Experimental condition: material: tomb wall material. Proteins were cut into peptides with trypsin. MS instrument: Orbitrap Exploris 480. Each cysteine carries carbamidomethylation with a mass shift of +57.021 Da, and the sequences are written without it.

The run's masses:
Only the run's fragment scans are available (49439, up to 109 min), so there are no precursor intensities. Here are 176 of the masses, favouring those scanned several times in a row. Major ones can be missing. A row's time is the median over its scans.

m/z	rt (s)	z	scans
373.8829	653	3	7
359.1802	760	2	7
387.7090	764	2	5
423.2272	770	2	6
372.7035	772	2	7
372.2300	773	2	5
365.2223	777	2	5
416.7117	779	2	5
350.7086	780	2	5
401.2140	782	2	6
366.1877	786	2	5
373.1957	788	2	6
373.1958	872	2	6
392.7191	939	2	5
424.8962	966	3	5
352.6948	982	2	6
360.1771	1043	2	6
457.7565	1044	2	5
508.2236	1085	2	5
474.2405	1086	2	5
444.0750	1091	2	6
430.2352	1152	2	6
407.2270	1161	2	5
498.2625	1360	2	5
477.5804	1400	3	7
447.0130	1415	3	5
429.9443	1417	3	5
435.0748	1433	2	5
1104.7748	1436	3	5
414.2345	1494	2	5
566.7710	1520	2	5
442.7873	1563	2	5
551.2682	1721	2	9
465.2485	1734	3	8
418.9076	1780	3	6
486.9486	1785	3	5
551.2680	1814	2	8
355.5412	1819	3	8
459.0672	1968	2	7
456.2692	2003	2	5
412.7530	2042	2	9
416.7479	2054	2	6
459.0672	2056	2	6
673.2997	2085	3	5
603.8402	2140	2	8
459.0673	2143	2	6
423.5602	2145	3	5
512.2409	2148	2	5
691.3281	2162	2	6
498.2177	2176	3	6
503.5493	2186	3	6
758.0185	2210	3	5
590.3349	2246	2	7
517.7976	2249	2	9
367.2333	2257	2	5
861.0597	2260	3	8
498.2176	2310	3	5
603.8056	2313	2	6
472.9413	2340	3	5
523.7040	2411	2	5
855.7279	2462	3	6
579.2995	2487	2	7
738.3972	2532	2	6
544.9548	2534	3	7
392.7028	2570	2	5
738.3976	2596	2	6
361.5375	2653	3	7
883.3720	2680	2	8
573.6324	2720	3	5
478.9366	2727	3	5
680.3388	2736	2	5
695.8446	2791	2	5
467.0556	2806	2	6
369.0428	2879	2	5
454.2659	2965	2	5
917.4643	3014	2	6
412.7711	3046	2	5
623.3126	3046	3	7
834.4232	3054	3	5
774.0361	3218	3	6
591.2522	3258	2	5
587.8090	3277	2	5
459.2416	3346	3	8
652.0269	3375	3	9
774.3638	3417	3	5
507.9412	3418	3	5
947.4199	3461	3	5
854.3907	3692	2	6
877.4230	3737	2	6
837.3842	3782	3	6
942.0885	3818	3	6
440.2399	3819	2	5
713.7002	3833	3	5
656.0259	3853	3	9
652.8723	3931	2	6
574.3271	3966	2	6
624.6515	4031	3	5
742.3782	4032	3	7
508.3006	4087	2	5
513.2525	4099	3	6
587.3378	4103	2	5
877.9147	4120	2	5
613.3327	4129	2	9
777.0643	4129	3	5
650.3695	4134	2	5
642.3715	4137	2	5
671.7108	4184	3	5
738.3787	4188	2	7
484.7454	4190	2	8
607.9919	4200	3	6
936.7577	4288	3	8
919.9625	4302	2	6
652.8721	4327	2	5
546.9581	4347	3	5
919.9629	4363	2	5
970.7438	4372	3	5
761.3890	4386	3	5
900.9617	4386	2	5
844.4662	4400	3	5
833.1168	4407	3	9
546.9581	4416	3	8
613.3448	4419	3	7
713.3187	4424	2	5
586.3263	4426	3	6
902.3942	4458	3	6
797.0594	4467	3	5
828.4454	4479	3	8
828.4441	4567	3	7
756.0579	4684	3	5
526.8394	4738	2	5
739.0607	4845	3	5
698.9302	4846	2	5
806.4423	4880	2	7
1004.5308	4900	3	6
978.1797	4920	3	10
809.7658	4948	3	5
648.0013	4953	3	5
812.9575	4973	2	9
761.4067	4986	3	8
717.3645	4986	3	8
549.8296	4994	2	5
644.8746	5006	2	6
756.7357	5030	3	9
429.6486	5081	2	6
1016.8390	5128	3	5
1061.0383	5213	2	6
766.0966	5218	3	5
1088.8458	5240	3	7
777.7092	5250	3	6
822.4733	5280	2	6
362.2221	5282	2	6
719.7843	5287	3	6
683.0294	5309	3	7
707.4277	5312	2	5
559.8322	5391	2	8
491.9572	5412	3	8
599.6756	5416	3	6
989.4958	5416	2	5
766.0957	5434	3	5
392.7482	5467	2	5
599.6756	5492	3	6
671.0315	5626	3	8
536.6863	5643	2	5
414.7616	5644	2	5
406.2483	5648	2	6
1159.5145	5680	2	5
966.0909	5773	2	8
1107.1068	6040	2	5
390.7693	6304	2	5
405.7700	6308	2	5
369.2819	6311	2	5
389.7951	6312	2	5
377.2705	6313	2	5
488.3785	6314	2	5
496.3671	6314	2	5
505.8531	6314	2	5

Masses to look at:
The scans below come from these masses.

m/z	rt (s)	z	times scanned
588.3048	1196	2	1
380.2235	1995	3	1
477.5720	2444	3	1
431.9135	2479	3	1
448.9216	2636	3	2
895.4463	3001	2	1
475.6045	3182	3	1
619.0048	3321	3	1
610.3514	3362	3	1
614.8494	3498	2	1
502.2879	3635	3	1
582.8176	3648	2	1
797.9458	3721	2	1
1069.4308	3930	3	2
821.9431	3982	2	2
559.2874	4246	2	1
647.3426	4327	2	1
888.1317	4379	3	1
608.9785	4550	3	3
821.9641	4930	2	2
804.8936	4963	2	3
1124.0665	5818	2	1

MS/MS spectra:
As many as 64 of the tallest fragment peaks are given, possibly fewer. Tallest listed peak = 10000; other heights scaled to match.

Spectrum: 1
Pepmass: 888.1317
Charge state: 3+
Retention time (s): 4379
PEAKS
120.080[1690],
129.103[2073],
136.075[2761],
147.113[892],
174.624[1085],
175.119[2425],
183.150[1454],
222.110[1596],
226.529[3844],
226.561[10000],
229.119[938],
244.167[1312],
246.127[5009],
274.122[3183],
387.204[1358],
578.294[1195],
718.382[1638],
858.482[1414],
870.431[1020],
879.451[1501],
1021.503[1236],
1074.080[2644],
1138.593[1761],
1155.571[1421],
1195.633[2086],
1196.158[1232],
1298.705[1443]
Candidate sequences:
* CLLEGGQQDLIHGGGIGVGSGVGGGVIR (0.90)
Fragment ions: 175.119 y1 | 858.482 y10 | 1298.705 y16 | 718.382 y17++ | 1074.080 y24++ | 1138.593 y25++ | 274.122 b2 | 387.204 b3 | 246.127 a2

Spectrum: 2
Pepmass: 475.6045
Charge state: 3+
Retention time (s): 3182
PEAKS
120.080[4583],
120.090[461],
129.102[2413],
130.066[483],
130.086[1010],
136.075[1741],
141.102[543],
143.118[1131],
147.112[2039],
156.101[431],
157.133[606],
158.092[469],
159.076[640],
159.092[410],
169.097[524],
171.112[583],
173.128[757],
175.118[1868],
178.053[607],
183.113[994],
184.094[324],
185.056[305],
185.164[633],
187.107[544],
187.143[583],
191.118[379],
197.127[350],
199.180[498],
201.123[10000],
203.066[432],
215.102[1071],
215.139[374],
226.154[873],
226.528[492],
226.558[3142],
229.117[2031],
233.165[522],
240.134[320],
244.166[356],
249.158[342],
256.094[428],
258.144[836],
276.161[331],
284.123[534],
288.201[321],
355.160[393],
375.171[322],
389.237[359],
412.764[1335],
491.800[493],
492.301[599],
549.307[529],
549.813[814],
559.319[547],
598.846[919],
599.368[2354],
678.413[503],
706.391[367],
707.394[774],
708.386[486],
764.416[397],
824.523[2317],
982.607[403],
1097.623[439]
Candidate sequences:
* DLVDSAPKPLLEK (0.99)
Fragment ions: 147.112 y1 | 389.237 y3 | 599.368 y5 | 824.523 y7 | 412.764 y7++ | 982.607 y9 | 491.800 y9++ | 1097.623 y10 | 549.307 y10++ | 598.846 y11++ | 229.117 b2 | 129.102 y1-H2O | 130.086 y1-NH3 | 258.144 y2-H2O | 130.066 y2-NH3++ | 201.123 a2 | 141.102 internal AP-CO | 159.076 internal SA | 169.097 internal AP | 185.056 internal DS-H2O | 187.107 internal VD-CO | 203.066 internal DS | 215.102 internal VD | 226.154 internal PK | 678.413 internal PKPLLE | 492.301 y9++ M+1

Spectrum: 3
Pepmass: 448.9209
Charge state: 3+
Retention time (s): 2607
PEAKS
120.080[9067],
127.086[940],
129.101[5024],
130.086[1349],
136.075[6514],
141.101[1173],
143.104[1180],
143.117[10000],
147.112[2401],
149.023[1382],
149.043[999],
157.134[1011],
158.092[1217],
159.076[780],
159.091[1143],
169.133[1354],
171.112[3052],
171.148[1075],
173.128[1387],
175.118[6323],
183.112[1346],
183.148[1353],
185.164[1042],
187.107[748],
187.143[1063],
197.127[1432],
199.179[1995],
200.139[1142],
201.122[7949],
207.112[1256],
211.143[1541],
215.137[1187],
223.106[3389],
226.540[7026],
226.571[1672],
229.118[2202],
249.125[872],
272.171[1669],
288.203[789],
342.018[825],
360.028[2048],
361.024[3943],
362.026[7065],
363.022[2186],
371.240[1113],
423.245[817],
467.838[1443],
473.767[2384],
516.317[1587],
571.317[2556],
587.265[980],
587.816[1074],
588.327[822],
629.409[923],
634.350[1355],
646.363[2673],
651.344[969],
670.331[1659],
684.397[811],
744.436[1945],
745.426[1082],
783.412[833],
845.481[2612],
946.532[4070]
Candidate sequences:
* AVDITTDLNKVR (0.99)
Fragment ions: 175.118 y1 | 516.317 y4 | 629.409 y5 | 744.436 y6 | 845.481 y7 | 423.245 y7++ | 946.532 y8 | 473.767 y8++ | 587.816 y10++ | 171.112 b2 | 158.092 y1-NH3 | 143.117 a2

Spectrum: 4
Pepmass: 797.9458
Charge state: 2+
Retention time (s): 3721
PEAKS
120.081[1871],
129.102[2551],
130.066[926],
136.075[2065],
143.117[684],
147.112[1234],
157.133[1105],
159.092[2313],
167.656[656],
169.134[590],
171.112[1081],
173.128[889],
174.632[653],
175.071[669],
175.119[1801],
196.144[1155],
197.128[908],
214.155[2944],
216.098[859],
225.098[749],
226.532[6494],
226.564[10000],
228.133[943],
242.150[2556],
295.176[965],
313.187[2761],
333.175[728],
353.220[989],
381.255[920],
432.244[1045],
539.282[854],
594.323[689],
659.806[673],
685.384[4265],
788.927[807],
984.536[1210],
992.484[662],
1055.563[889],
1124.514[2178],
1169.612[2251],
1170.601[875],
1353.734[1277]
Candidate sequences:
* QIALNAGLEPGVVADK (0.99)
Fragment ions: 147.112 y1 | 333.175 y3 | 432.244 y4 | 685.384 y7 | 984.536 y10 | 1055.563 y11 | 1169.612 y12 | 1353.734 y14 | 242.150 b2 | 313.187 b3 | 129.102 y1-H2O | 295.176 b3-H2O | 594.323 b6-NH3 | 214.155 a2 | 788.927 p-H2O++ | 353.220 internal PGVV | 539.282 internal PGVVAD

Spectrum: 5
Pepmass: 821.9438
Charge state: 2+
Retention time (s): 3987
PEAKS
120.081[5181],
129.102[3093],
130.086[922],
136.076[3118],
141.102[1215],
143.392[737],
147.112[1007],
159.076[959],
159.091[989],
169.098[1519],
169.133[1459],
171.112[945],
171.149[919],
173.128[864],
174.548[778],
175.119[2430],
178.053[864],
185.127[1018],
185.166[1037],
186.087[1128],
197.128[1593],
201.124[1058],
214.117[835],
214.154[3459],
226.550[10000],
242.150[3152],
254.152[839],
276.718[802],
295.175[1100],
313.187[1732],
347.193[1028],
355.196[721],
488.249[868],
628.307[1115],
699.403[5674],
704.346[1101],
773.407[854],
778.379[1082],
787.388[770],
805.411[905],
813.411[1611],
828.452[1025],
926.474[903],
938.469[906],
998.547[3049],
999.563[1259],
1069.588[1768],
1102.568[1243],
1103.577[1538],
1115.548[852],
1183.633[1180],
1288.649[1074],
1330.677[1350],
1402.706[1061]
Candidate sequences:
* QIAFNAGLEPGVVAEK (0.99)
Fragment ions: 147.112 y1 | 347.193 y3 | 699.403 y7 | 828.452 y8 | 998.547 y10 | 1069.588 y11 | 1183.633 y12 | 242.150 b2 | 313.187 b3 | 129.102 y1-H2O | 130.086 y1-NH3 | 295.175 b3-H2O | 628.307 b6-NH3 | 926.474 b9-H2O | 214.154 a2 | 254.152 internal PGV | 120.081 F immonium

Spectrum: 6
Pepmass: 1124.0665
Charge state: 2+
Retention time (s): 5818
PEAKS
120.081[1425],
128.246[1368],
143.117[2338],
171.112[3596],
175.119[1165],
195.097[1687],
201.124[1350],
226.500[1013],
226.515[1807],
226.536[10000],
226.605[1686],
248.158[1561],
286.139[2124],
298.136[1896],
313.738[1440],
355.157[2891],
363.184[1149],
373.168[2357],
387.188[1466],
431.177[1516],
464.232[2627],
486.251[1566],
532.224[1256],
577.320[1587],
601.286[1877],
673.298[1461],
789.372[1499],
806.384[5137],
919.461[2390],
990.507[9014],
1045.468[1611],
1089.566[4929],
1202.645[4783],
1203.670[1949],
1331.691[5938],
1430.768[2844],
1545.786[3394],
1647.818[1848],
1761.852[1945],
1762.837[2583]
Candidate sequences:
* AVDSLDTDVEIVAINDLTDTK (0.99)
Fragment ions: 248.158 y2 | 363.184 y3 | 464.232 y4 | 577.320 y5 | 806.384 y7 | 919.461 y8 | 990.507 y9 | 1089.566 y10 | 1202.645 y11 | 1331.691 y12 | 1430.768 y13 | 1545.786 y14 | 1761.852 y16 | 171.112 b2 | 286.139 b3 | 373.168 b4 | 486.251 b5 | 601.286 b6 | 1045.468 b10 | 355.157 b4-H2O | 143.117 a2

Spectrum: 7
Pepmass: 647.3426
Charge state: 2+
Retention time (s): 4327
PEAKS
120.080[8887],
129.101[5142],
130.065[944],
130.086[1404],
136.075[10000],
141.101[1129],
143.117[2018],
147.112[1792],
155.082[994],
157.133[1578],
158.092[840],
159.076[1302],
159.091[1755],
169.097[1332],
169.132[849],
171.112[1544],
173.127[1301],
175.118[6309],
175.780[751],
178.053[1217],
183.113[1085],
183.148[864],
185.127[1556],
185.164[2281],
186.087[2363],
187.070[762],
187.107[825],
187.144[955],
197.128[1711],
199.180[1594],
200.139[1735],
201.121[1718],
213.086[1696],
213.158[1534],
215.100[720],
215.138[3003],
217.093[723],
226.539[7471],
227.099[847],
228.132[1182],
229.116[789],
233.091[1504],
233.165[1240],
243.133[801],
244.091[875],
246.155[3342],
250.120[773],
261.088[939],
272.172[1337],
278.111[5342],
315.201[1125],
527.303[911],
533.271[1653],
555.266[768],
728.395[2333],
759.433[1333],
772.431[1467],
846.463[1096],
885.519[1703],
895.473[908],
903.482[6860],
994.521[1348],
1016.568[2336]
Candidate sequences:
* YNIGSLITADAR (0.99)
Fragment ions: 175.118 y1 | 246.155 y2 | 533.271 y5 | 759.433 y7 | 846.463 y8 | 903.482 y9 | 1016.568 y10 | 278.111 b2 | 158.092 y1-NH3 | 261.088 b2-NH3 | 250.120 a2 | 136.075 Y immonium

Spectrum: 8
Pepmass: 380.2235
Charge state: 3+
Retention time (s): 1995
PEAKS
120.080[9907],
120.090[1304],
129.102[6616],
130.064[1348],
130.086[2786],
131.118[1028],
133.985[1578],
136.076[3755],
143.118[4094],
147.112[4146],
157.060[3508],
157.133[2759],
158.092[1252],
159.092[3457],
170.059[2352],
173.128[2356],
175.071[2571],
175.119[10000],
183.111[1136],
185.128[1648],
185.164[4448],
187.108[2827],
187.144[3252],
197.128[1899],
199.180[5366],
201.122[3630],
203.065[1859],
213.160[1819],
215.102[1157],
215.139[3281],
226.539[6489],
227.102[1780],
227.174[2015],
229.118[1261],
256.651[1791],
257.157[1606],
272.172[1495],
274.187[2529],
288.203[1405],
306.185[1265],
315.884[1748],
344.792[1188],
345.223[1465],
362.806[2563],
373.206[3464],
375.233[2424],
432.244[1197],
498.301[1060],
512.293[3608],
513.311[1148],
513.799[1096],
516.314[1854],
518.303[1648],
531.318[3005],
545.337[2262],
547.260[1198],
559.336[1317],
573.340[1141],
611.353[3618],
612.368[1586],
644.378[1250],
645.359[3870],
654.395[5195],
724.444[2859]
Candidate sequences:
* SDVLIVHTVR (0.99)
Fragment ions: 175.119 y1 | 274.187 y2 | 375.233 y3 | 512.293 y4 | 256.651 y4++ | 306.185 y5++ | 724.444 y6 | 203.065 b2 | 158.092 y1-NH3 | 257.157 y2-NH3 | 175.071 a2

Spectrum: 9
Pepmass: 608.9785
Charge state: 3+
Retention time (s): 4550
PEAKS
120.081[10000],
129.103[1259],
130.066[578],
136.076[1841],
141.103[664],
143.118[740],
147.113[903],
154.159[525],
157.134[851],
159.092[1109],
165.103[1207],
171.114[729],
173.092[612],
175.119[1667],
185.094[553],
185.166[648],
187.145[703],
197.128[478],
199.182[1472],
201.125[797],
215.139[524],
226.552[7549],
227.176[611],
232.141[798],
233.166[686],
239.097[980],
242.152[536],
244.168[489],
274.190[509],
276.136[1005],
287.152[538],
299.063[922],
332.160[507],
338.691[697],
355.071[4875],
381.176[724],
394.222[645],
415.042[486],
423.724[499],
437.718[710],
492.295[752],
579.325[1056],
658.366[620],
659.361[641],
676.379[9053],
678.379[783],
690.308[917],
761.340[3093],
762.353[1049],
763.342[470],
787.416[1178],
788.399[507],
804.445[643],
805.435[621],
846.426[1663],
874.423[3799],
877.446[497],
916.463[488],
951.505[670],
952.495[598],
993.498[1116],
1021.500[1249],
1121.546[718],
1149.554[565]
Candidate sequences:
* FRCPEALFQPSFLGR (0.99)
Fragment ions: 175.119 y1 | 232.141 y2 | 492.295 y4 | 579.325 y5 | 676.379 y6 | 338.691 y6++ | 804.445 y7 | 951.505 y8 | 690.308 b5 | 761.340 b6 | 381.176 b6++ | 874.423 b7 | 437.718 b7++ | 1021.500 b8 | 1149.554 b9 | 658.366 y6-H2O | 659.361 y6-NH3 | 787.416 y7-NH3 | 287.152 b2-NH3 | 788.399 b13-H2O++ | 846.426 a7 | 993.498 a8 | 143.118 internal LG-CO | 171.114 internal LG | 185.094 internal PS | 276.136 internal FQ | 332.160 internal PSF | 120.081 F immonium

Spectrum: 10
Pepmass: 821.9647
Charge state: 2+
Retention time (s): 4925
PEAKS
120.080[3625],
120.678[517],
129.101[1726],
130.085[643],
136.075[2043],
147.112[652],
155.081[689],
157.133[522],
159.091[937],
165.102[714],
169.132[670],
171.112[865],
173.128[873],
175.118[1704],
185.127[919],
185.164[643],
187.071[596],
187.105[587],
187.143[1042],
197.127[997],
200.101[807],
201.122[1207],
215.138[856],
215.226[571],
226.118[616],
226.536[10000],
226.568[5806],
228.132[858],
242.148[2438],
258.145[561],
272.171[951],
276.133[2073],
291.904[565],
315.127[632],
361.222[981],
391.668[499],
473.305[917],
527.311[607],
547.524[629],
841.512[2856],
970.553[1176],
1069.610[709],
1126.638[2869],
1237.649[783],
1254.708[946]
Candidate sequences:
* AGIFQGVEPTAVAALAK (0.99)
Fragment ions: 147.112 y1 | 473.305 y5 | 841.512 y9 | 970.553 y10 | 1069.610 y11 | 1126.638 y12 | 1254.708 y13 | 242.148 b3 | 129.101 y1-H2O | 130.085 y1-NH3 | 201.122 y2-NH3 | 120.080 F immonium

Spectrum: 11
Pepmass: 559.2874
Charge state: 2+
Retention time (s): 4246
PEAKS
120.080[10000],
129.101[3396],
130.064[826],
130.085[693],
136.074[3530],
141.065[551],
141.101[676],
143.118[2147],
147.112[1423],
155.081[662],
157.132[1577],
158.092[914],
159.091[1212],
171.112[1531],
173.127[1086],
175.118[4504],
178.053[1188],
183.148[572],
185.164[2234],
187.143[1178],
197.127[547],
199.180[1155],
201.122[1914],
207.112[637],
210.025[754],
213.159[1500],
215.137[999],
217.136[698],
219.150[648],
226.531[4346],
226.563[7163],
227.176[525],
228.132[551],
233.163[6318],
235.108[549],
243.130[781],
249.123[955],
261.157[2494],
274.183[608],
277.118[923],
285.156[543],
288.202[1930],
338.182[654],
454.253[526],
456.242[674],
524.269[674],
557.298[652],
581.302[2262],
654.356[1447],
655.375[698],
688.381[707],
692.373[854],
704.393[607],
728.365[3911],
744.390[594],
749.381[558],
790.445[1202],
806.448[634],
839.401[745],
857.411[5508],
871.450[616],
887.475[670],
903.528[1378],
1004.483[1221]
Candidate sequences:
* LFEFGSVYR (0.95)
Fragment ions: 175.118 y1 | 338.182 y2 | 581.302 y5 | 728.365 y6 | 857.411 y7 | 1004.483 y8 | 261.157 b2 | 158.092 y1-NH3 | 839.401 y7-H2O | 233.163 a2 | 249.123 internal FE-CO | 277.118 internal FE | 120.080 F immonium | 136.074 Y immonium

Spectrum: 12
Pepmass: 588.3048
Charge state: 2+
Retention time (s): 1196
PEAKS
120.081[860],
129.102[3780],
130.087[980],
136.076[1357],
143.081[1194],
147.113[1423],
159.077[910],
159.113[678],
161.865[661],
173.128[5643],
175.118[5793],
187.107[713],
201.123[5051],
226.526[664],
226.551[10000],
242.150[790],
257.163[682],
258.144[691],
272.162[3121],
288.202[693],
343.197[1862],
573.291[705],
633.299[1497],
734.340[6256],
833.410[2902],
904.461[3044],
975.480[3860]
Candidate sequences:
* SLAAVTSQNER (0.99)
Fragment ions: 175.118 y1 | 633.299 y5 | 734.340 y6 | 833.410 y7 | 904.461 y8 | 975.480 y9 | 201.123 b2 | 272.162 b3 | 343.197 b4 | 173.128 a2 | 143.081 internal AA | 242.150 internal AAV

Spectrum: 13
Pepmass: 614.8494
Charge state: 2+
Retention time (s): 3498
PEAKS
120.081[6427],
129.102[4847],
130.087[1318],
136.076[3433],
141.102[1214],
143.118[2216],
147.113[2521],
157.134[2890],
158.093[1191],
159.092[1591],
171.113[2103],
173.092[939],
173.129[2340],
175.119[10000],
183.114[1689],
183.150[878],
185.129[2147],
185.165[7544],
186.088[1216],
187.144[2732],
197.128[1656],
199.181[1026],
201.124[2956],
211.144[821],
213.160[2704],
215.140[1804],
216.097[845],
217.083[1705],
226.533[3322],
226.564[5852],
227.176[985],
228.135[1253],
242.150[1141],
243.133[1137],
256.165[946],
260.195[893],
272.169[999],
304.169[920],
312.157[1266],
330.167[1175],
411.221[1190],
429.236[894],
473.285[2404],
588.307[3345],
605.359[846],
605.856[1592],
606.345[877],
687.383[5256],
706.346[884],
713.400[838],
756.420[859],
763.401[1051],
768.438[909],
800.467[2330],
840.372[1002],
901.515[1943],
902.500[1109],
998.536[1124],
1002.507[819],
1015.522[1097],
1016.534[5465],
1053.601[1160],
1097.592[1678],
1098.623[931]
Candidate sequences:
* VLDTLVDAGVAR (0.99)
Fragment ions: 175.119 y1 | 473.285 y5 | 588.307 y6 | 687.383 y7 | 800.467 y8 | 901.515 y9 | 1016.534 y10 | 213.160 b2 | 429.236 b4 | 756.420 b7 | 158.093 y1-NH3 | 998.536 y10-H2O | 411.221 b4-H2O | 185.165 a2 | 606.345 p-NH3++ | 228.135 internal AGV | 312.157 internal LDT-H2O | 330.167 internal LDT

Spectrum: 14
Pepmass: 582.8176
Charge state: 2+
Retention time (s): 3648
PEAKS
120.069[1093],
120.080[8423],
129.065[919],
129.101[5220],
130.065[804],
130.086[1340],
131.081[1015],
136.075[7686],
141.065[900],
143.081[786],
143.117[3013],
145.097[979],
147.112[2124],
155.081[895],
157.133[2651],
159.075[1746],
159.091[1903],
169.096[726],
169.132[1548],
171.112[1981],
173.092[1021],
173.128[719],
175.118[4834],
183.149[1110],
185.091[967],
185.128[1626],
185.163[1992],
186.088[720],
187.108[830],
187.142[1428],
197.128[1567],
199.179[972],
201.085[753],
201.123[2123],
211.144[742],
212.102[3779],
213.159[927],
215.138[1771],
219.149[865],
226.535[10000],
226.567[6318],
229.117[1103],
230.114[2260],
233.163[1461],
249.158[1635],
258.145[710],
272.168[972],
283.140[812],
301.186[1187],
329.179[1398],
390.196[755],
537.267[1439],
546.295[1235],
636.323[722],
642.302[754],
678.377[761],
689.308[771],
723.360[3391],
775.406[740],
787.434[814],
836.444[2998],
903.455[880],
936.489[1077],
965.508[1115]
Candidate sequences:
* ASAVLSVFQDK (0.99)
Fragment ions: 147.112 y1 | 390.196 y3 | 537.267 y4 | 636.323 y5 | 723.360 y6 | 836.444 y7 | 159.075 b2 | 230.114 b3 | 329.179 b4 | 129.101 y1-H2O | 130.086 y1-NH3 | 141.065 b2-H2O | 212.102 b3-H2O | 131.081 a2 | 301.186 a4 | 120.080 F immonium

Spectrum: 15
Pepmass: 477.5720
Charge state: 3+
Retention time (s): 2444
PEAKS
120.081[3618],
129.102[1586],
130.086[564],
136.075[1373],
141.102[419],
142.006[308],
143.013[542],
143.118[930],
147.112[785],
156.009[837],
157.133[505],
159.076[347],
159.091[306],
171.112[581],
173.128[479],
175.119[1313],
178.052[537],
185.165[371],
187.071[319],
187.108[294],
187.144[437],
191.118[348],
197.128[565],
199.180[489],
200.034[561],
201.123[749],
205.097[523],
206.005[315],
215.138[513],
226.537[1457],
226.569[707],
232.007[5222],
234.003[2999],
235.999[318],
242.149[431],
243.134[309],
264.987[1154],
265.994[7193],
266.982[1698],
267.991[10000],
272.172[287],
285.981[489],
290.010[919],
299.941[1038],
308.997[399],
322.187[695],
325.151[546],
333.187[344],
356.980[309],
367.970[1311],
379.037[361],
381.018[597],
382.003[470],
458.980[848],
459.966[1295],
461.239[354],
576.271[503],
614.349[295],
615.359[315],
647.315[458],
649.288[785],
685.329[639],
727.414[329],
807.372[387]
Candidate sequences:
* HTIFGEVADQASR (0.90)
Fragment ions: 175.119 y1 | 333.187 y3 | 576.271 y5 | 647.315 y6 | 685.329 b6 | 120.081 F immonium

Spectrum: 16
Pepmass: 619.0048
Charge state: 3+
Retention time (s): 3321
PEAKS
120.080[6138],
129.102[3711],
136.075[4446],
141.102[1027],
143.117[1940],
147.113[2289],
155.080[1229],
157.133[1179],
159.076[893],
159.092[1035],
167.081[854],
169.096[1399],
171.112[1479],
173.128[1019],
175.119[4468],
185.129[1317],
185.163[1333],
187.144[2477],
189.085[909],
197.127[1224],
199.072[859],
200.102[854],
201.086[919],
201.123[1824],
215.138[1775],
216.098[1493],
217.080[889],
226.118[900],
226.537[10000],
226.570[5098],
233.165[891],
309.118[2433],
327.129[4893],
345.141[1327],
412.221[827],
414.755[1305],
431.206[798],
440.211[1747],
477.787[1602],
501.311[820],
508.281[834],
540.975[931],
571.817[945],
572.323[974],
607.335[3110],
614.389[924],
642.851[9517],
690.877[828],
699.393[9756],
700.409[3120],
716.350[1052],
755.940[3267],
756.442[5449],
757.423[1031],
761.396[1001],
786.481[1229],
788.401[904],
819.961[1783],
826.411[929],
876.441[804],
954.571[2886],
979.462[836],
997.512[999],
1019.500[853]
Candidate sequences:
* ESQILAAQADREAAILR (0.99)
Fragment ions: 175.119 y1 | 414.755 y7++ | 571.817 y10++ | 607.335 y11++ | 642.851 y12++ | 699.393 y13++ | 755.940 y14++ | 819.961 y15++ | 217.080 b2 | 345.141 b3 | 690.877 y13-NH3++ | 199.072 b2-H2O | 327.129 b3-H2O | 440.211 b4-H2O | 189.085 a2 | 572.323 y10++ M+1 | 756.442 y14++ M+1

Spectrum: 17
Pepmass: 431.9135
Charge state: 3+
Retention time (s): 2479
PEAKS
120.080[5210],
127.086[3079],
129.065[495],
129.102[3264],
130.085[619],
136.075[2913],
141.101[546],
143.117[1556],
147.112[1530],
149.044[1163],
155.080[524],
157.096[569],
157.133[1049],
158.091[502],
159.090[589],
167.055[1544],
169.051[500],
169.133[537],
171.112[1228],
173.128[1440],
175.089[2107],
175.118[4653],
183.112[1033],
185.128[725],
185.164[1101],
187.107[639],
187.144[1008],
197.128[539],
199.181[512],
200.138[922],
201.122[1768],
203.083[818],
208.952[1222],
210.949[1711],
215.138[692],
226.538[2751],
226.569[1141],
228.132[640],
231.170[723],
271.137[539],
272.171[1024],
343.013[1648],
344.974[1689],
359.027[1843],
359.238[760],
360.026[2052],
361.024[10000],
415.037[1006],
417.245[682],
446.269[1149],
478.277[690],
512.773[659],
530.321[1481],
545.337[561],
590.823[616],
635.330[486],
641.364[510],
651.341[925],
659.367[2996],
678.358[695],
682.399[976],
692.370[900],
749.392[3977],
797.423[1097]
Candidate sequences:
* LGVNIDHVATVR (0.99)
Fragment ions: 175.118 y1 | 446.269 y4 | 545.337 y5 | 682.399 y6 | 797.423 y7 | 512.773 y9++ | 590.823 y11++ | 171.112 b2 | 749.392 b7 | 158.091 y1-NH3 | 143.117 a2

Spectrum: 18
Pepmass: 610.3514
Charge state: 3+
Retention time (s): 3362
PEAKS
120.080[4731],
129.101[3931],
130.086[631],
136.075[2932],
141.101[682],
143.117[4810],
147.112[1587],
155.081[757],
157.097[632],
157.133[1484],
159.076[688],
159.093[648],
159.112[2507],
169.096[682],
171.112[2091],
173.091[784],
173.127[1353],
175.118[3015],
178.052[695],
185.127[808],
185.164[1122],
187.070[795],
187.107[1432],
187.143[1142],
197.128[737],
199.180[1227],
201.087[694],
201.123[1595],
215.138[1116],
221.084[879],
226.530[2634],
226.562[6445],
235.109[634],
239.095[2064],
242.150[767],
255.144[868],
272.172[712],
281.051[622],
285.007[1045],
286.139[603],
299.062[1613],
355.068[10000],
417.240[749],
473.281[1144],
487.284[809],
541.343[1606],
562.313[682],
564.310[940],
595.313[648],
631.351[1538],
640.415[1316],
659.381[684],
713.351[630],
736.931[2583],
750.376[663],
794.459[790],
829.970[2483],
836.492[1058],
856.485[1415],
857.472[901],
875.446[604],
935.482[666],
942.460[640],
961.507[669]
Candidate sequences:
* GLADIRPLHSEVGVIPR (0.99)
Fragment ions: 175.118 y1 | 272.172 y2 | 541.343 y5 | 640.415 y6 | 856.485 y8 | 736.931 y13++ | 794.459 y14++ | 829.970 y15++ | 171.112 b2 | 242.150 b3 | 836.492 b8 | 487.284 b9++ | 595.313 b11++ | 255.144 y2-NH3 | 143.117 a2 | 286.139 internal EVG

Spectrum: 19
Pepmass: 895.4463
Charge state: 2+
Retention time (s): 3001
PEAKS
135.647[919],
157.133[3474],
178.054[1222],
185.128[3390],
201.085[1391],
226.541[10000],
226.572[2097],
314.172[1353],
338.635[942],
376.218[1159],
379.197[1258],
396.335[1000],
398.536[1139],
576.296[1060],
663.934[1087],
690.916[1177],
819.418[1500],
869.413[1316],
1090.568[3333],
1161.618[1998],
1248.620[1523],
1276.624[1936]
Candidate sequences:
* AIEAEDAGTLTAAEAASAK (0.90)
Fragment ions: 376.218 y4 | 576.296 y6 | 819.418 y9 | 1090.568 y12 | 1161.618 y13 | 1276.624 y14 | 185.128 b2 | 314.172 b3 | 157.133 a2 | 201.085 internal EA

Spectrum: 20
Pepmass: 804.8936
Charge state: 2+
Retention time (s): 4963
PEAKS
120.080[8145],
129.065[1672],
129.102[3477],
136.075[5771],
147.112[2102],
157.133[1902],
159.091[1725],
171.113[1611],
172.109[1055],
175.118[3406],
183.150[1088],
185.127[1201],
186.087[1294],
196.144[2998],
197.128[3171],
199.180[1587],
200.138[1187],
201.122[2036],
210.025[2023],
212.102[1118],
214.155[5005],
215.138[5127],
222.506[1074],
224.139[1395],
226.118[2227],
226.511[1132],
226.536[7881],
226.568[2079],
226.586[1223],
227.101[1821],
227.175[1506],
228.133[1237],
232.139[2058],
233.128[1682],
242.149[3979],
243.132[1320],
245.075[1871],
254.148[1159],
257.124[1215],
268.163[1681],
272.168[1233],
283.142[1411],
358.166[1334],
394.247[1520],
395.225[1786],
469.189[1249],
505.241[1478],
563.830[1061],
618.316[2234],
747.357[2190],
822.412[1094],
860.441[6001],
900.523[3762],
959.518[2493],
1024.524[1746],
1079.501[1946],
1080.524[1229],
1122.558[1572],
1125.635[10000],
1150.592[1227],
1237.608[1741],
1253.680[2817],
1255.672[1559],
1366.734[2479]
Candidate sequences:
* EIEDYVLELGTDGR (0.99)
Fragment ions: 175.118 y1 | 232.139 y2 | 505.241 y5 | 618.316 y6 | 747.357 y7 | 860.441 y8 | 959.518 y9 | 1122.558 y10 | 1237.608 y11 | 243.132 b2 | 469.189 b4-H2O | 215.138 a2 | 136.075 Y immonium

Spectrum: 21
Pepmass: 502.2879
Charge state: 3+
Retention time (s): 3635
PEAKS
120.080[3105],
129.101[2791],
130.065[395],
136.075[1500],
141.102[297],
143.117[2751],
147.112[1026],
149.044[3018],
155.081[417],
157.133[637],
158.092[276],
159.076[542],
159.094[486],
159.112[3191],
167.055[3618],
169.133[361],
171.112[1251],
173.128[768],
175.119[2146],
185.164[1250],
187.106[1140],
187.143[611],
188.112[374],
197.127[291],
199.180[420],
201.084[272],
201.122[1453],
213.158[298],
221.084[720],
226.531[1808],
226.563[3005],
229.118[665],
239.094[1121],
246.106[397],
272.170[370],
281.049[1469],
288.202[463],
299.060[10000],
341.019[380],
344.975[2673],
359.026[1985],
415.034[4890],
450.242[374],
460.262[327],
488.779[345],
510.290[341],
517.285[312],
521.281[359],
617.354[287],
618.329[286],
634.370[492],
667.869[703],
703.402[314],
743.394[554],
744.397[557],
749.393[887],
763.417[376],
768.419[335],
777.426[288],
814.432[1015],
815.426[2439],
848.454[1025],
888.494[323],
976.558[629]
Candidate sequences:
* AVTGSLKVDLAQFR (0.99)
Fragment ions: 175.119 y1 | 450.242 y3 | 521.281 y4 | 634.370 y5 | 749.393 y6 | 848.454 y7 | 976.558 y8 | 488.779 y8++ | 617.354 y11++ | 667.869 y12++ | 171.112 b2 | 158.092 y1-NH3 | 143.117 a2 | 120.080 F immonium

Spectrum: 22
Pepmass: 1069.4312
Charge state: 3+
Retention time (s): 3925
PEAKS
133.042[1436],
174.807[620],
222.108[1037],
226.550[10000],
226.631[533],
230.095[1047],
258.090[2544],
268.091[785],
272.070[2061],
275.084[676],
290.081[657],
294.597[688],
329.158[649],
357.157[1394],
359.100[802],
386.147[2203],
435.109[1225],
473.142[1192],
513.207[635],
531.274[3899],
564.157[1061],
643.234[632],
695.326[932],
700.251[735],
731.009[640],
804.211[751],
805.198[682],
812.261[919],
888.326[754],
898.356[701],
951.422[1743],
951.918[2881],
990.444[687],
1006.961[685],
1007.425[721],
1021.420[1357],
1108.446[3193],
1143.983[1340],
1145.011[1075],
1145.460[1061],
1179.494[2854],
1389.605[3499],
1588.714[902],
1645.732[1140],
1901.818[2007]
Candidate sequences:
* (ac)-SCCNPCVPCQPCGPTPLASSCNEPCVR (0.90)
Fragment ions: 531.274 y4 | 1021.420 y8 | 1108.446 y9 | 1179.494 y10 | 1389.605 y12 | 695.326 y12++ | 1901.818 y17 | 951.422 y17++ | 1143.983 y20++ | 290.081 b2 | 564.157 b4 | 272.070 b2-H2O | 804.211 b6-NH3 | 357.157 internal PCV | 386.147 internal PCQ | 435.109 internal CCN | 643.234 internal PCQPC | 700.251 internal PCQPCG | 133.042 C(cam) immonium | 951.918 y17++ M+1

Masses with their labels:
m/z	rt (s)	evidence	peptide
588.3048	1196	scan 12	SLAAVTSQNER
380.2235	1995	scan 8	SDVLIVHTVR
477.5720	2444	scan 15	HTIFGEVADQASR
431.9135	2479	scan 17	LGVNIDHVATVR
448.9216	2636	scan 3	AVDITTDLNKVR
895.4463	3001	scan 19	AIEAEDAGTLTAAEAASAK
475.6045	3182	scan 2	DLVDSAPKPLLEK
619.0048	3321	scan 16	ESQILAAQADREAAILR
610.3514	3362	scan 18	GLADIRPLHSEVGVIPR
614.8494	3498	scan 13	VLDTLVDAGVAR
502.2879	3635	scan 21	AVTGSLKVDLAQFR
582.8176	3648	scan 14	ASAVLSVFQDK
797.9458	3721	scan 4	QIALNAGLEPGVVADK
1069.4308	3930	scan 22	(ac)-SCCNPCVPCQPCGPTPLASSCNEPCVR
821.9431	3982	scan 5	QIAFNAGLEPGVVAEK
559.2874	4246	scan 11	LFEFGSVYR
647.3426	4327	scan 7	YNIGSLITADAR
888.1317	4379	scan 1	CLLEGGQQDLIHGGGIGVGSGVGGGVIR
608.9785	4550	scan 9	FRCPEALFQPSFLGR
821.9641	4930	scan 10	AGIFQGVEPTAVAALAK
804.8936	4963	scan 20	EIEDYVLELGTDGR
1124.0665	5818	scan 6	AVDSLDTDVEIVAINDLTDTK